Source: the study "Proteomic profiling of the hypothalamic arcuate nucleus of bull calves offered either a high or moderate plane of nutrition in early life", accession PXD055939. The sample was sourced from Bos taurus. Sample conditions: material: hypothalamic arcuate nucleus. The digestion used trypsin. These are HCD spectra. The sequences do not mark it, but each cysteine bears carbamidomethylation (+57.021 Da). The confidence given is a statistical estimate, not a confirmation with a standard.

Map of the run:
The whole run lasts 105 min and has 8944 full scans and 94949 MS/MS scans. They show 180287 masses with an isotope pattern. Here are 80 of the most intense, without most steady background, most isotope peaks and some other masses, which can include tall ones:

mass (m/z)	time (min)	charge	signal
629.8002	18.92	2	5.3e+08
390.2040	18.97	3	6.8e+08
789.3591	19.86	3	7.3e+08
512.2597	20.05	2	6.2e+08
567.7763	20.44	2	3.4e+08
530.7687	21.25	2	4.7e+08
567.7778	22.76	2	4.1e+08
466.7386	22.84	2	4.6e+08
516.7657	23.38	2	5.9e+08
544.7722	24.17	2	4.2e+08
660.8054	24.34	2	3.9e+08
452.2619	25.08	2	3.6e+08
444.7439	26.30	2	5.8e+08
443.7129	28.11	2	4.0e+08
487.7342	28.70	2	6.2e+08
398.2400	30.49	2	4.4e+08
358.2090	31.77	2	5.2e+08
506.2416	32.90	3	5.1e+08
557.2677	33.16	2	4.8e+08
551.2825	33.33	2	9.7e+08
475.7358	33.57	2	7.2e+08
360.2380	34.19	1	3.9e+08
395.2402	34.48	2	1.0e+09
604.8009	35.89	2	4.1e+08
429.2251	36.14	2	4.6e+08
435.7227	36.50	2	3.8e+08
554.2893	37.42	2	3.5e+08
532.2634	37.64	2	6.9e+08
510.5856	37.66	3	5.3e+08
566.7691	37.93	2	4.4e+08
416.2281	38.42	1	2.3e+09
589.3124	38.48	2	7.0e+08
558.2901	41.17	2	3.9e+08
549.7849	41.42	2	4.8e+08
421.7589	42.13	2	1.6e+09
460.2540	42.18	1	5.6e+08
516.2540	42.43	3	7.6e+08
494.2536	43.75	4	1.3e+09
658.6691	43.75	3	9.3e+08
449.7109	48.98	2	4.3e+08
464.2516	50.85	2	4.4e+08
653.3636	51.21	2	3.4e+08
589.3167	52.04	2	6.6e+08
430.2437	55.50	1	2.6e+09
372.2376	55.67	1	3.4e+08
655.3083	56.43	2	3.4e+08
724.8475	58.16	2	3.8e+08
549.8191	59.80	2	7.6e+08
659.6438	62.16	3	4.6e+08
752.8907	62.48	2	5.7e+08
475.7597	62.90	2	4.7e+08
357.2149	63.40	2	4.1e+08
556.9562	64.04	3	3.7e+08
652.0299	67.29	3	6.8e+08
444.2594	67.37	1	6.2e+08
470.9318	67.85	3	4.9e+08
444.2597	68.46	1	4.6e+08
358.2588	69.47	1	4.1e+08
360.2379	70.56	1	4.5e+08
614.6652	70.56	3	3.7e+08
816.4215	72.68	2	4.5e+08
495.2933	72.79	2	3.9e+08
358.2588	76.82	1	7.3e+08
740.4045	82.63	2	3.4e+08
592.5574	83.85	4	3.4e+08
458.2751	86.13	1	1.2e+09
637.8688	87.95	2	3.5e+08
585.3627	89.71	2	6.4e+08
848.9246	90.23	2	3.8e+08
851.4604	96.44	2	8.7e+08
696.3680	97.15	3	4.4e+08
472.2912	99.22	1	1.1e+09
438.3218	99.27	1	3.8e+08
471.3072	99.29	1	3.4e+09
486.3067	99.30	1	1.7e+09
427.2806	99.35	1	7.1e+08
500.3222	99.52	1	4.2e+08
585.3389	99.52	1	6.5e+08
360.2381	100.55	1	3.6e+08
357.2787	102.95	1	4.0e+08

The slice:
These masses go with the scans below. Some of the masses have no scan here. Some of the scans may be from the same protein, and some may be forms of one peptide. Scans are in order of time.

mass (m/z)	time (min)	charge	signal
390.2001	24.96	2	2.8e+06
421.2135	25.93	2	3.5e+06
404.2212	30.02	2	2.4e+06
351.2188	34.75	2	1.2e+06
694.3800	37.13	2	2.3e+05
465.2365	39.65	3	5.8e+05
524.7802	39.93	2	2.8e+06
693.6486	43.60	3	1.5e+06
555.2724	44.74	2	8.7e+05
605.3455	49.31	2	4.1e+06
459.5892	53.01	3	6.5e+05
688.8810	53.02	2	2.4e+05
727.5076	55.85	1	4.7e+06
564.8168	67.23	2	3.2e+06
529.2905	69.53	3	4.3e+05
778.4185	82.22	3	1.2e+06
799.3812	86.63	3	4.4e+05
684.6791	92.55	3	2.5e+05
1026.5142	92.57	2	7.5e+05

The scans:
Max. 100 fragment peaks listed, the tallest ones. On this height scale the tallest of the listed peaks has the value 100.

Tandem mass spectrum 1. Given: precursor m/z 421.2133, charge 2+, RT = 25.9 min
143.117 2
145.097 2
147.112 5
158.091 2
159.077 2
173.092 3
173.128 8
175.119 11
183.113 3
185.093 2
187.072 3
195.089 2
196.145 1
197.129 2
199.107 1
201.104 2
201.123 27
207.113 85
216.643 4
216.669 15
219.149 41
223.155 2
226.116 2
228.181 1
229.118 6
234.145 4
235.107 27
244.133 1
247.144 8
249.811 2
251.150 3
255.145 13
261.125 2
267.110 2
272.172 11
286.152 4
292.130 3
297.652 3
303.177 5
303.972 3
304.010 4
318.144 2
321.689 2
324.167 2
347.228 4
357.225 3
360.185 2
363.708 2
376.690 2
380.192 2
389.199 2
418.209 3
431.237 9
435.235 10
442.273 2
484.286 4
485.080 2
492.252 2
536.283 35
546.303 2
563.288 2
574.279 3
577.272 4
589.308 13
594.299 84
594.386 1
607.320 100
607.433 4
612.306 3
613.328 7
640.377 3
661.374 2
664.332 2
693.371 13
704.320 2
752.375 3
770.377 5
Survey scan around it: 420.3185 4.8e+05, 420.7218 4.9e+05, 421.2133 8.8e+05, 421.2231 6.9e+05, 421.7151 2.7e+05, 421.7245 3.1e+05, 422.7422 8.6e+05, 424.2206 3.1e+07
Best hit: AYATYPR [0.99]
Assignments: y(5) 607.320 | a(2) 207.113 | y(4) 536.283 | b(2) 235.107 | y(2)-17 255.145 | y(5)-18 589.308 | y(1) 175.119 | y(2) 272.172 | y(3) 435.235 | y(6) 770.377 | int(AT) 173.092 | y(3)-17 418.209 | y(6)-18 752.375 | y(6)-18(2+) 376.690 | y(1)-17 158.091 | int(YP) 261.125 | int(AT-28) 145.097

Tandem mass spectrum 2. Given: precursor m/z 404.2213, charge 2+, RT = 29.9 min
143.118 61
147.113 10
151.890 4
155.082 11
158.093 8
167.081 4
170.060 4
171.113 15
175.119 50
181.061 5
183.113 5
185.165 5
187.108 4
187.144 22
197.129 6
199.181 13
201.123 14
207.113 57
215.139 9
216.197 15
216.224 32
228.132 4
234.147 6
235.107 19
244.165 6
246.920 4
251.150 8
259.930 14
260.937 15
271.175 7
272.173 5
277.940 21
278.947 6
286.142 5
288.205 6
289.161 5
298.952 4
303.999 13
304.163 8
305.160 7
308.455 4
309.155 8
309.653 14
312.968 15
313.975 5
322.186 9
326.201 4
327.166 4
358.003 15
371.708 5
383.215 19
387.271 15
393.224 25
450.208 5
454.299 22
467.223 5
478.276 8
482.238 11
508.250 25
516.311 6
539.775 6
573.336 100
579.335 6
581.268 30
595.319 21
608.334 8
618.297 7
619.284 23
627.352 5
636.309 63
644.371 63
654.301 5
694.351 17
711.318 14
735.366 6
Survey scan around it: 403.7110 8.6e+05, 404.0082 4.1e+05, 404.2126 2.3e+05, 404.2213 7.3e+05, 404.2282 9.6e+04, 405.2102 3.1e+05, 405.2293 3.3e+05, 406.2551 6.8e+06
Best hit: YAGEVLR [0.99]
Assignments: y(5) 573.336 | y(6) 644.371 | a(2) 207.113 | y(1) 175.119 | b(2) 235.107 | y(3) 387.271 | y(1)-17 158.093 | y(2)-17 271.175 | y(2) 288.205 | y(4) 516.311 | int(GEV) 286.142

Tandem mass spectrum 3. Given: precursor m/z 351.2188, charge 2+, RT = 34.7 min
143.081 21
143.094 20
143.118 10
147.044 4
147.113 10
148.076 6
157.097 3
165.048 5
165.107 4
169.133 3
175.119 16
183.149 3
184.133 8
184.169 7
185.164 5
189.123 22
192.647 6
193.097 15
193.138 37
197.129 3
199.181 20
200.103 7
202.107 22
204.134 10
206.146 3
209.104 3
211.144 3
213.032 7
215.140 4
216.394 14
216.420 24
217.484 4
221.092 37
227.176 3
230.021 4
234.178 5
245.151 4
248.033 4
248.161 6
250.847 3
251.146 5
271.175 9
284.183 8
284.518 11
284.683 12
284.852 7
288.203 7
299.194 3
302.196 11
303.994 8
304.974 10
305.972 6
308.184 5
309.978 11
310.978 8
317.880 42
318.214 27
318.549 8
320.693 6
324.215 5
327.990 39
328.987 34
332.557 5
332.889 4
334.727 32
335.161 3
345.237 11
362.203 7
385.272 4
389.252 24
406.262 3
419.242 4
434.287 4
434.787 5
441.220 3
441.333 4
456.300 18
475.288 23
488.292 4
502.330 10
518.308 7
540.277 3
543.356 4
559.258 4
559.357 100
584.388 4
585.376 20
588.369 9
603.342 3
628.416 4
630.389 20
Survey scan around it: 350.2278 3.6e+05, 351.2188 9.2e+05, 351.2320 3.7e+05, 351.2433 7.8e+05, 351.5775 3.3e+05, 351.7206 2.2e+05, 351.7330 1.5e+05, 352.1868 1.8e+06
Best hit: AAGLTLR [0.99]
Assignments: y(5) 559.357 | y(3) 389.252 | b(2) 143.081 | y(6) 630.389 | y(1) 175.119 | y(4) 502.330 | y(2)-17 271.175 | b(3) 200.103 | y(2) 288.203

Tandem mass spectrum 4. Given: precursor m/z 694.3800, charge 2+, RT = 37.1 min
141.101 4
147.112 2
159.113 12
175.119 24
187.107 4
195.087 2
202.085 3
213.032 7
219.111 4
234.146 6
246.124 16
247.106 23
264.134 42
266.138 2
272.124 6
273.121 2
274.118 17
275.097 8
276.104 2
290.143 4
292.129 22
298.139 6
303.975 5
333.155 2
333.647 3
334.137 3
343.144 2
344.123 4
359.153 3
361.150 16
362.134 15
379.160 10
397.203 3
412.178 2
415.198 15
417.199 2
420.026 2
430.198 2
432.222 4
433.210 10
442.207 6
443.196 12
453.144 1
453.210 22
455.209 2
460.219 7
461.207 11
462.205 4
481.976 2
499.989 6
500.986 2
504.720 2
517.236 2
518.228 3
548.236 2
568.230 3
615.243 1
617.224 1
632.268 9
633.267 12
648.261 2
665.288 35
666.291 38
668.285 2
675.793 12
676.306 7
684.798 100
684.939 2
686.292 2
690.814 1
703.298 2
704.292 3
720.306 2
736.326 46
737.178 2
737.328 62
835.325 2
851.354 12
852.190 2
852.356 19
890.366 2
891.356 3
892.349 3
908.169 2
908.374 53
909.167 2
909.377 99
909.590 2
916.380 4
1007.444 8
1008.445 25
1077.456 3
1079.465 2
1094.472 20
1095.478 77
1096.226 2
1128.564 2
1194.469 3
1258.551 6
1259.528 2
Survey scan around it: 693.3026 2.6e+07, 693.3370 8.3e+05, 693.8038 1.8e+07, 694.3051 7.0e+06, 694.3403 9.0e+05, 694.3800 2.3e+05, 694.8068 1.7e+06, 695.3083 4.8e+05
Best hit: no peptide assigned
Some peaks fit a peptide that may have been co-isolated: QYSVGDAPDYDR, charge 2, m/z 693.30; its peaks: y(1) 175.119 | b(2) 292.129 | b(3) 379.160 | y(3) 453.210 | y(5) 665.288 | y(6) 736.326 | y(7) 851.354 | y(8) 908.374 | y(9) 1007.444 | y(10) 1094.472

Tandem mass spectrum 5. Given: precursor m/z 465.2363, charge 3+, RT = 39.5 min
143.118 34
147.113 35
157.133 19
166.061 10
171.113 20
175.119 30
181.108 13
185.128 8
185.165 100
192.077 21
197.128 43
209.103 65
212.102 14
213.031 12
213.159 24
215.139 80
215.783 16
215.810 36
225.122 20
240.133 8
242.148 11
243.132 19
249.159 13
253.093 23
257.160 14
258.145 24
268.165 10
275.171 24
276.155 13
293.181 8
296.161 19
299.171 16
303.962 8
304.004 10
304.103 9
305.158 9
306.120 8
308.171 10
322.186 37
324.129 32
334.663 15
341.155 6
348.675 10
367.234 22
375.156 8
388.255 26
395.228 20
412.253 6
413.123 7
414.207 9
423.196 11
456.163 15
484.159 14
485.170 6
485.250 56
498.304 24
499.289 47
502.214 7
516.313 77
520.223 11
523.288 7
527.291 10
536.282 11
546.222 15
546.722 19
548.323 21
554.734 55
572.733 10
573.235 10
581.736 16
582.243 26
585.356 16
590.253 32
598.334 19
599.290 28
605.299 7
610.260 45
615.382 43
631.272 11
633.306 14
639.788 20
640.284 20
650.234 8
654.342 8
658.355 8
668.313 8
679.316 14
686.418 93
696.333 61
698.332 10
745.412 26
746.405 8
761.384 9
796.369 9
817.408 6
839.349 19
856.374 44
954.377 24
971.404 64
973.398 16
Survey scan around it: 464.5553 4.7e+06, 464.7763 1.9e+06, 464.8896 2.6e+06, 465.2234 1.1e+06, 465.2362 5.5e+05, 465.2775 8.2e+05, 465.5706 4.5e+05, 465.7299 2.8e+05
Best hit: QREIAYLEDEK [0.90]
Assignments: y(1) 147.113 | y(2)-18 258.145 | b(5) 598.334 | y(5) 633.306 | y(2) 276.155 | y(4) 520.223 | b(4) 527.291 | b(6) 761.384 | b(3) 414.207 | y(6) 796.369 | y(4)-18 502.214
Apparently also in the isolation window: LVAHDCPNYFR, charge 3, m/z 464.56; its peaks: y(1) 175.119 | b(2) 213.159 | y(2) 322.186 | y(3) 485.250 | b(5) 536.282 | y(4) 599.290 | y(6) 856.374 | y(7) 971.404

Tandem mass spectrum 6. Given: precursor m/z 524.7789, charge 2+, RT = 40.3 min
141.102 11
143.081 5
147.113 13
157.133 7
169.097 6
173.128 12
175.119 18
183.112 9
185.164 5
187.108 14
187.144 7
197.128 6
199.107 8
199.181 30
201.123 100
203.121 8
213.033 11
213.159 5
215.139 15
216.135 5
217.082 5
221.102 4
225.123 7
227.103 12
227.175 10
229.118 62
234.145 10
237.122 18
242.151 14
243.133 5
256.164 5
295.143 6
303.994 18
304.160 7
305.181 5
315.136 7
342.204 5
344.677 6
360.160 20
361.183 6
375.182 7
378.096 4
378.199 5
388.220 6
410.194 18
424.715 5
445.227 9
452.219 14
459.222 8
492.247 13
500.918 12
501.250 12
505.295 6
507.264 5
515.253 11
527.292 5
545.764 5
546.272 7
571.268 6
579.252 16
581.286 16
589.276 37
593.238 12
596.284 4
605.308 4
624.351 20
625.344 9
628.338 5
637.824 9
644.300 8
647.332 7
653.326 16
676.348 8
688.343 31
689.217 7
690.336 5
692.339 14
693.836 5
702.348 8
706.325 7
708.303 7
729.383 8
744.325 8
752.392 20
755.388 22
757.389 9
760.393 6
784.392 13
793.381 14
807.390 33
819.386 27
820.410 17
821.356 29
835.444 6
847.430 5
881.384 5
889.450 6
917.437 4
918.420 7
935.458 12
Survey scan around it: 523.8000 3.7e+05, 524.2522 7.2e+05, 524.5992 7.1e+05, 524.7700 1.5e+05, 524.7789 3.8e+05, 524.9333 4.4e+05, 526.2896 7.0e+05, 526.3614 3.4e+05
Best hit: AALTLAM[Oxidation]ADR [0.90]
Assignments: y(1) 175.119 | y(5) 579.252 | y(7) 793.381 | y(6) 692.339 | y(5)-64 515.253 | y(8)-17(2+) 445.227 | y(7)-64 729.383 | y(3) 361.183 | y(8)-17 889.450 | y(6)-64 628.338 | b(2) 143.081 | b(3) 256.164

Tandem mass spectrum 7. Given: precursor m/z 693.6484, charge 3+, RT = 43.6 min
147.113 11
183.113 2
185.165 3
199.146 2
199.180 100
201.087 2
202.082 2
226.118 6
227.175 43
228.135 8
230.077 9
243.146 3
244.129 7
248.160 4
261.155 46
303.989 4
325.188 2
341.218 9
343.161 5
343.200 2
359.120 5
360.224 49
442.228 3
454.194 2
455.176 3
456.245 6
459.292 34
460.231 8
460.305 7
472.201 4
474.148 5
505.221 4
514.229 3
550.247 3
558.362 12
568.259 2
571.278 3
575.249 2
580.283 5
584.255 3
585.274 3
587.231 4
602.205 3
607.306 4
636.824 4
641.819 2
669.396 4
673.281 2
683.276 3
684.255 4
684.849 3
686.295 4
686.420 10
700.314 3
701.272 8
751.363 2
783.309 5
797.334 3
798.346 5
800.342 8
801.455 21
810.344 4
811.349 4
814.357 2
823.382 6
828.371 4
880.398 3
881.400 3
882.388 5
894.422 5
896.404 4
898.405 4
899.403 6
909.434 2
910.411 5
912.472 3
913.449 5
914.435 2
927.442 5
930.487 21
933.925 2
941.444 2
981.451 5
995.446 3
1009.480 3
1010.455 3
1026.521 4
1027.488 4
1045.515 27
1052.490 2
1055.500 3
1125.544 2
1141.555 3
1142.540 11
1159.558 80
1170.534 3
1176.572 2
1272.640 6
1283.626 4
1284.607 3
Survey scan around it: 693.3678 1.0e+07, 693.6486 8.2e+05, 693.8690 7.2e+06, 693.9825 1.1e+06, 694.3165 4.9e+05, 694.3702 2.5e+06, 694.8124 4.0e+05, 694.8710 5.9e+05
Best hit: QFTHSPEAEASAESFPDTK [0.90]
Assignments: y(1) 147.113 | y(7) 823.382 | y(9) 981.451 | y(8) 894.422 | y(5) 607.306 | b(8) 898.405 | b(15)(2+) 810.344 | y(2) 248.160 | b(9)-18(2+) 505.221 | b(8)-18 880.398 | y(4)-18 442.228 | b(9)(2+) 514.229 | y(10) 1052.490 | y(16)(3+) 568.259

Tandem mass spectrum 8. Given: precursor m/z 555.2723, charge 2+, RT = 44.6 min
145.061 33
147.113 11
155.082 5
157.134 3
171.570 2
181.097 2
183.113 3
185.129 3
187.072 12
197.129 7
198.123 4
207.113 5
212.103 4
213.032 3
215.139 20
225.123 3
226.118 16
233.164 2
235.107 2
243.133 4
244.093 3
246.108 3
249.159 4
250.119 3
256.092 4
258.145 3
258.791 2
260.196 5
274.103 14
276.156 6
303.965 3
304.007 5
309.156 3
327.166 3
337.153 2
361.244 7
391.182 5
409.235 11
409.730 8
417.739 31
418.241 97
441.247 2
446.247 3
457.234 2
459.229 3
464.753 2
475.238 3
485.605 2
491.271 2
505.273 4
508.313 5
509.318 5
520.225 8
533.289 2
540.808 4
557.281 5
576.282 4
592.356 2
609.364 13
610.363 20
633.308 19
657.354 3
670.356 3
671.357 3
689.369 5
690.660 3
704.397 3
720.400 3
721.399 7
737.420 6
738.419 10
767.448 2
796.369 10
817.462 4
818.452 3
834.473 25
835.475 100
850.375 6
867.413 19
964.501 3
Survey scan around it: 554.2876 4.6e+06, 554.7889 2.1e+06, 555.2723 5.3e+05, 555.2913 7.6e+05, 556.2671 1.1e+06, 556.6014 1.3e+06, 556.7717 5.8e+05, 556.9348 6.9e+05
Relative to scan 5, this peptide measures about 284.16 Da lighter. Recurring here: scan 5's y(1), y(2), y(4), y(5) and y(6). Shifted by that mass: scan 5's b(4) to 243.133 (b(2) here).
Best hit: EIAYLEDEK [0.99]
Assignments: a(2) 215.139 | y(5) 633.308 | y(7) 867.413 | y(1) 147.113 | y(6) 796.369 | y(4) 520.225 | y(7)-17 850.375 | y(2) 276.156 | y(3) 391.182 | b(2) 243.133 | y(2)-18 258.145 | b(2)-18 225.123
Apparently also in the isolation window: SGEPQTFTLK, charge 2, m/z 554.29; its peaks: b(2) 145.061 | y(2) 260.196 | b(3) 274.103 | y(3) 361.244 | y(4) 508.313 | y(5) 609.364 | y(6) 737.420 | y(7) 834.473

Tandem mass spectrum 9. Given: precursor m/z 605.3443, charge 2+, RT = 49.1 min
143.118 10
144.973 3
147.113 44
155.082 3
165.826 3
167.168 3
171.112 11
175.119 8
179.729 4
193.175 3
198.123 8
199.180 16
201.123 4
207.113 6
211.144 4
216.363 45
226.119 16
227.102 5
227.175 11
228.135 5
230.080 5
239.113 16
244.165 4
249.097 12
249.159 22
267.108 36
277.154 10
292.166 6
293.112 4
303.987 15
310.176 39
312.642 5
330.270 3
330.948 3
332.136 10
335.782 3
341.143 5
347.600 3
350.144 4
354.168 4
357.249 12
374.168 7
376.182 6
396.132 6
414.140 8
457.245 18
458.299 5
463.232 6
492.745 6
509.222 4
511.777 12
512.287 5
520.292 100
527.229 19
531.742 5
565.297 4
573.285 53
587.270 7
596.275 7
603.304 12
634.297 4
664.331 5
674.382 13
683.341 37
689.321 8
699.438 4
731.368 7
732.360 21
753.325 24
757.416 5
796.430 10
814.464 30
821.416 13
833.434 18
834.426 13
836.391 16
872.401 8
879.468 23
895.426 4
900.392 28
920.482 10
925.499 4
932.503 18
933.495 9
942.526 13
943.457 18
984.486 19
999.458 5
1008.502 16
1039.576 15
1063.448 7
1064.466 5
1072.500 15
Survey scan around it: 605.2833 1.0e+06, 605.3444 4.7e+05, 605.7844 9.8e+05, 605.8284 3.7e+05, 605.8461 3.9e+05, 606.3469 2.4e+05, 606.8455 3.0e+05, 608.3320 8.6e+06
Best hit: VAPQDLQTPLK [0.99]
Assignments: y(9)(2+) 520.292 | y(1) 147.113 | y(7) 814.464 | y(9) 1039.576 | y(8) 942.526 | y(9)-17(2+) 511.777 | y(3) 357.249 | b(2) 171.112 | a(2) 143.118 | y(4) 458.299 | int(PQD) 341.143 | y(6) 699.438 | y(8)-17 925.499
Apparently also in the isolation window: HEM[Oxidation]LPEFYK, charge 2, m/z 605.28; its peaks: b(2) 267.108 | y(2) 310.176 | y(3) 457.245 | b(4) 527.229 | y(5) 683.341 | b(6) 753.325 | b(7) 900.392 | y(7) 943.457 | b(8) 1063.448 | y(8) 1072.500

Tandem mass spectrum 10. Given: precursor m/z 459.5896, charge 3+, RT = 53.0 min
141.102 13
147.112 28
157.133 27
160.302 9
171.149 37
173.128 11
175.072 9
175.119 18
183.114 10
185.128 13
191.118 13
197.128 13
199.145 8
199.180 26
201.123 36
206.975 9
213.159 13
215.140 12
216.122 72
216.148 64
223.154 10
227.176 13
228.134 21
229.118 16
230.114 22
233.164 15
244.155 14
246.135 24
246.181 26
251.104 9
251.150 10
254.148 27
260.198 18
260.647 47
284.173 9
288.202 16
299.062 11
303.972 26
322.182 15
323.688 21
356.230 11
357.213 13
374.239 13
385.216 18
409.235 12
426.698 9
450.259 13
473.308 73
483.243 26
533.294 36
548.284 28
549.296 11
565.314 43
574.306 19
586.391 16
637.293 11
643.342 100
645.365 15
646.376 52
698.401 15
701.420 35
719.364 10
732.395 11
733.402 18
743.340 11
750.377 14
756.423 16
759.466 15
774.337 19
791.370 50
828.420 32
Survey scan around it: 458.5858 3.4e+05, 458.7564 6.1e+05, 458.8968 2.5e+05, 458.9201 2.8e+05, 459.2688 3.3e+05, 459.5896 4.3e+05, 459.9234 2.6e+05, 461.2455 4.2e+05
Best hit: LRDYQDLVQVK [0.99]
Assignments: y(4) 473.308 | b(6) 791.370 | y(6) 701.420 | y(1) 147.112 | b(4) 548.284 | y(2) 246.181 | b(6)-17 774.337 | b(3) 385.216 | y(5) 586.391 | y(3)-17 357.213 | y(3) 374.239 | y(3)-18 356.230

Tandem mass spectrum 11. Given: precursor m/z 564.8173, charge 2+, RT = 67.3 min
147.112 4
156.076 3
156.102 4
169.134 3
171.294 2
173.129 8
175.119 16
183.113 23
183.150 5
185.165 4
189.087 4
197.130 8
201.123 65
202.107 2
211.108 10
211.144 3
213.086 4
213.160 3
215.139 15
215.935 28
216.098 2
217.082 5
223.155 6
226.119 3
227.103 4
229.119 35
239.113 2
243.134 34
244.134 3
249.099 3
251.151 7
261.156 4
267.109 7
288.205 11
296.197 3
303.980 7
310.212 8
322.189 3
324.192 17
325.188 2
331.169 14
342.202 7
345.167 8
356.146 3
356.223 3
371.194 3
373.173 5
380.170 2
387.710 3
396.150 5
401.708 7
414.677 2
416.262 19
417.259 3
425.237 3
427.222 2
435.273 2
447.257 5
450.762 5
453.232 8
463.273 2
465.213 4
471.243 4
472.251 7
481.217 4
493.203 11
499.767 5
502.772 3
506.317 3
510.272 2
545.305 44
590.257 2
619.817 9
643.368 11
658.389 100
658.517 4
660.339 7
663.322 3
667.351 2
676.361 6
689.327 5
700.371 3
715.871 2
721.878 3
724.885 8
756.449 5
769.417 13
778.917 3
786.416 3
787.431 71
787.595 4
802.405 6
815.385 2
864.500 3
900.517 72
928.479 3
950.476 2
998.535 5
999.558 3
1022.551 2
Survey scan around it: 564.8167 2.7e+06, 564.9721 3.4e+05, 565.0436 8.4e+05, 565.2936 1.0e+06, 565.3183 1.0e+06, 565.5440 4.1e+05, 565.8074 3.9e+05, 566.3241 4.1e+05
Best hit: EVLELEQLR [0.99]
Assignments: y(5) 658.389 | y(7) 900.517 | y(6) 787.431 | a(2) 201.123 | y(4) 545.305 | b(2) 229.119 | int(LE) 243.134 | y(3) 416.262 | b(3)-18 324.192 | y(1) 175.119 | int(LE-28) 215.139 | y(6)-18 769.417 | y(2) 288.205 | b(2)-18 211.108 | b(4)-18 453.232 | b(3) 342.202 | y(7)(2+) 450.762 | b(4) 471.243 | int(VL-28) 185.165 | int(VL) 213.160 | int(LEQ) 371.194
Apparently also in the isolation window: NQHTLSQPLTDEHLHALFR, charge 4, m/z 565.04; its peaks: y(2) 322.189 | b(3) 380.170 | y(3) 435.273 | b(4) 481.217 | y(5) 643.368 | y(6) 756.449 | y(8) 1022.551

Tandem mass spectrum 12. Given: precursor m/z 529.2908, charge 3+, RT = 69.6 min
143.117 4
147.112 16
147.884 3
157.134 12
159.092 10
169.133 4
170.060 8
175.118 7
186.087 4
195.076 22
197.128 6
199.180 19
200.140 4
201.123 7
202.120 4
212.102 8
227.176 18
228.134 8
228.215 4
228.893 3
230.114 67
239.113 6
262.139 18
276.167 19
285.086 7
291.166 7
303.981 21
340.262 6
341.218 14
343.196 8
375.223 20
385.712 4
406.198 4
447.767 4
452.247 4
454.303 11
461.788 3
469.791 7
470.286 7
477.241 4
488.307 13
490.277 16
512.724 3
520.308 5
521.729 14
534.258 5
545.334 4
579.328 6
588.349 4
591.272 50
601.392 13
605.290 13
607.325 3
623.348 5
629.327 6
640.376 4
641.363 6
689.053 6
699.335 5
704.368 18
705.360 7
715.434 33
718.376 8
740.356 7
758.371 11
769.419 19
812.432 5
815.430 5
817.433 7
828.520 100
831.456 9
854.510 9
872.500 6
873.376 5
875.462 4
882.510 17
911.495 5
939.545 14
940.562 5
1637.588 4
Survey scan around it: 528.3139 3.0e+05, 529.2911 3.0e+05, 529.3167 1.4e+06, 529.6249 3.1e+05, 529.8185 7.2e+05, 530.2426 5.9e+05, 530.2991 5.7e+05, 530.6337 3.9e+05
Best hit: ELRELQLLGEETR [0.99]
Assignments: y(5) 591.272 | y(2) 276.167 | b(6) 769.419 | y(6) 704.368 | b(7) 882.510 | a(7) 854.510 | y(7) 817.433 | y(1) 175.118 | b(5) 641.363 | b(5)-18 623.348 | y(4) 534.258

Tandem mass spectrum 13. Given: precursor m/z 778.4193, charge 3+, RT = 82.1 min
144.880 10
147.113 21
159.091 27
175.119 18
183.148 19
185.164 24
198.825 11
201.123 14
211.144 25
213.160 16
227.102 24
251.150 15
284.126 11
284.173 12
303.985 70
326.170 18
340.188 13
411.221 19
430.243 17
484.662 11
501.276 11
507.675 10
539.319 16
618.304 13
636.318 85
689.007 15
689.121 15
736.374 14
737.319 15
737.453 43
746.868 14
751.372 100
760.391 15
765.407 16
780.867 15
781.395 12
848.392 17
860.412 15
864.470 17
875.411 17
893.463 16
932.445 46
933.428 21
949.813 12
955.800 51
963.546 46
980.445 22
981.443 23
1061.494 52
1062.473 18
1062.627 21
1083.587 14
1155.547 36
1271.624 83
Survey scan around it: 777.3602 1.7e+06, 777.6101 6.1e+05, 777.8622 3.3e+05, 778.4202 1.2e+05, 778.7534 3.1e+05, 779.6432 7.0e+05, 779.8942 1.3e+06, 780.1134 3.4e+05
Best hit: VVKPVDVPEVPLEGDTASAPWK [0.90]
Assignments: y(12)(2+) 636.318 | y(12) 1271.624 | y(10) 1061.494 | b(9) 963.546 | y(9) 932.445 | b(7) 737.453 | Imm-W 159.091 | b(10) 1062.627 | y(1) 147.113 | int(PVDV) 411.221 | int(VPE) 326.170 | b(17)-18(2+) 864.470 | y(3) 430.243 | y(8) 875.411 | y(7) 760.391 | int(PLE) 340.188 | y(4) 501.276

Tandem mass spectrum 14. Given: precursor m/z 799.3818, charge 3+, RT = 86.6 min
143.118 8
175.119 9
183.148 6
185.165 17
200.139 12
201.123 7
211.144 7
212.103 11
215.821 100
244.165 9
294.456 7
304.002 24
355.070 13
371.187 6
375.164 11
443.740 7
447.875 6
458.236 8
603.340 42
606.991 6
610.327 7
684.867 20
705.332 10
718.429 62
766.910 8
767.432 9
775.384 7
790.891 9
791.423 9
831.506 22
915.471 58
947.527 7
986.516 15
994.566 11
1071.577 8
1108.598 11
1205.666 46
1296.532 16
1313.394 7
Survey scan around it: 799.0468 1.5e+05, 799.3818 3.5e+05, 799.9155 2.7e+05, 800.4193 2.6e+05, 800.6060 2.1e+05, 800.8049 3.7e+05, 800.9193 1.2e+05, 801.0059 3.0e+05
Best hit: LVATDGAFSM[Oxidation]DGDIAPLQEICR isolated at M+1 [0.90]
Assignments: y(7) 915.471 | a(2) 185.165 | b(13) 1296.532 | y(8) 986.516 | y(5) 705.332 | y(1) 175.119 | y(7)(2+) 458.236 | b(8) 775.384 | b(7)-18 610.327

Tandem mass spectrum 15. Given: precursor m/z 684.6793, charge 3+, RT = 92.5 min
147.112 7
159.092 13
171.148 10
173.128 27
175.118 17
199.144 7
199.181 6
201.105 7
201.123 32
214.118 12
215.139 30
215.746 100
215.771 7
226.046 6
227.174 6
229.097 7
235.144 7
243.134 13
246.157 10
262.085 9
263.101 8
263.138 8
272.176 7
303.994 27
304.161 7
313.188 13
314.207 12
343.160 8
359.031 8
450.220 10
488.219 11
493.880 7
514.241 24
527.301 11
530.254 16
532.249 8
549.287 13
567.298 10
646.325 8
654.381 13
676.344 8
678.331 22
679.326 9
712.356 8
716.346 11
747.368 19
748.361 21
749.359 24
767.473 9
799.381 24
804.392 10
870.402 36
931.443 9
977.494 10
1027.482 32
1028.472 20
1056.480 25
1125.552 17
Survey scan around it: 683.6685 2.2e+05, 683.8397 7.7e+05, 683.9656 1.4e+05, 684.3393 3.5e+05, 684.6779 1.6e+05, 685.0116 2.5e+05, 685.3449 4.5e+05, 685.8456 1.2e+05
Best hit: VVNVEIIEEPMSYVSSEK [0.99]
Assignments: y(9) 1027.482 | y(9)(2+) 514.241 | y(7) 799.381 | y(13)-18(2+) 747.368 | b(6) 654.381 | y(5) 549.287 | b(3) 313.188 | a(2) 171.148 | y(4) 450.220 | b(7) 767.473 | int(NVE) 343.160 | y(6) 712.356 | b(2) 199.144 | y(1) 147.112

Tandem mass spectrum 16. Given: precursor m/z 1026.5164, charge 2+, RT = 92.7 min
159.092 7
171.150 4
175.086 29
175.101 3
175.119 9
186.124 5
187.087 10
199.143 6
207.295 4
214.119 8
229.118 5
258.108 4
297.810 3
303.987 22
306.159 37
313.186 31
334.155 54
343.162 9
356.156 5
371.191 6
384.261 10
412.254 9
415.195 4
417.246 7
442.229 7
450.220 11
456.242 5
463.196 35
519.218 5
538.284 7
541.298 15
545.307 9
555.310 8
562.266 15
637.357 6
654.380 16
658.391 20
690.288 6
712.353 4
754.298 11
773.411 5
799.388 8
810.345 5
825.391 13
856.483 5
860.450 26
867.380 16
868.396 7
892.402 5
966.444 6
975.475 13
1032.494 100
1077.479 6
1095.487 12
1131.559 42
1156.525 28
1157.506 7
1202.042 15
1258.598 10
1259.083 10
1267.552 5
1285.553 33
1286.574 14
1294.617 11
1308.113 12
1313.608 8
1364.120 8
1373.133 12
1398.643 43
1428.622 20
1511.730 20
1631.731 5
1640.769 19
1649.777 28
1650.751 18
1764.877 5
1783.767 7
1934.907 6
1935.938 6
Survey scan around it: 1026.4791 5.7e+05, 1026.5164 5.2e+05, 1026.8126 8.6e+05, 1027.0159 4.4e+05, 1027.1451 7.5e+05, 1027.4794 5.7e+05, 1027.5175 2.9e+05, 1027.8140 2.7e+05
The same neutral mass as scan 15, at another charge and at about the same time. Shared peaks include scan 15's b(2), b(3), b(6), y(4), y(6) and y(7).
Best hit: VVNVEIIEEPMSYVSSEK [0.99]
Assignments: y(12) 1398.643 | y(11) 1285.553 | b(3) 313.186 | y(10) 1156.525 | y(13) 1511.730 | y(14) 1640.769 | b(6) 654.380 | b(5) 541.298 | y(4) 450.220 | a(4) 384.261 | b(4) 412.254 | int(NVE) 343.162 | y(7) 799.388 | int(VNVE) 442.229 | b(6)-17 637.357 | b(2) 199.143 | y(17)-17 1935.938 | y(11)-18 1267.552 | int(NVEI) 456.242 | a(2) 171.150 | y(6) 712.353
Apparently also in the isolation window: FWEVISDEHGIDPSGNYVGDSDLQLER, charge 3, m/z 1026.48; its peaks: y(1) 175.119 | b(2) 334.155 | y(3) 417.246 | b(3) 463.196 | y(4) 545.307 | b(4) 562.266 | y(5) 658.391 | y(6) 773.411 | y(7) 860.450 | y(8) 975.475 | y(9) 1032.494 | y(10) 1131.559 | y(11) 1294.617 | b(11) 1313.608 | y(15) 1649.777 | y(18) 1934.907

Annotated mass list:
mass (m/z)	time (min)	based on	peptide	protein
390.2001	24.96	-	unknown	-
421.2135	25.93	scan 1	AYATYPR	DDX31
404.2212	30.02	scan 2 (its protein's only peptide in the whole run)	YAGEVLR	TSPAN13 (rests on one peptide)
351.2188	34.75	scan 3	AAGLTLR	SYNM
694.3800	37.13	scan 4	unknown	-
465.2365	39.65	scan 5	QREIAYLEDEK	SYNM
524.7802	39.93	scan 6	AALTLAM[Oxidation]ADR	SYNM
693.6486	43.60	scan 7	QFTHSPEAEASAESFPDTK	SYNM
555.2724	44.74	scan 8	EIAYLEDEK	SYNM
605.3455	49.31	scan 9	VAPQDLQTPLK	SYNM
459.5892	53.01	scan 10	LRDYQDLVQVK	SYNM
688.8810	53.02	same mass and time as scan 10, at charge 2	LRDYQDLVQVK	SYNM
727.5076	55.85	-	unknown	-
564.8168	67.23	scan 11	EVLELEQLR	SYNM
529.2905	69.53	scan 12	ELRELQLLGEETR	SYNM
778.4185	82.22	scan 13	VVKPVDVPEVPLEGDTASAPWK	SYNM
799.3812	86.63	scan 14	LVATDGAFSM[Oxidation]DGDIAPLQEICR isolated at M+1	GCAT
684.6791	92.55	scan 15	VVNVEIIEEPMSYVSSEK	SYNM
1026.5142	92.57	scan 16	VVNVEIIEEPMSYVSSEK	SYNM

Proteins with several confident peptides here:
- Scans 3, 5, 6, 7, 8, 9, 10, 11, 12, 13, 15 and 16: 11 peptides of Synemin (SYNM, E1BIS6). These scans cover residues 168-180, 236-242, 317-325, 347-378, 657-667, 716-734, 810-827 and 956-977 of its 1624 residues.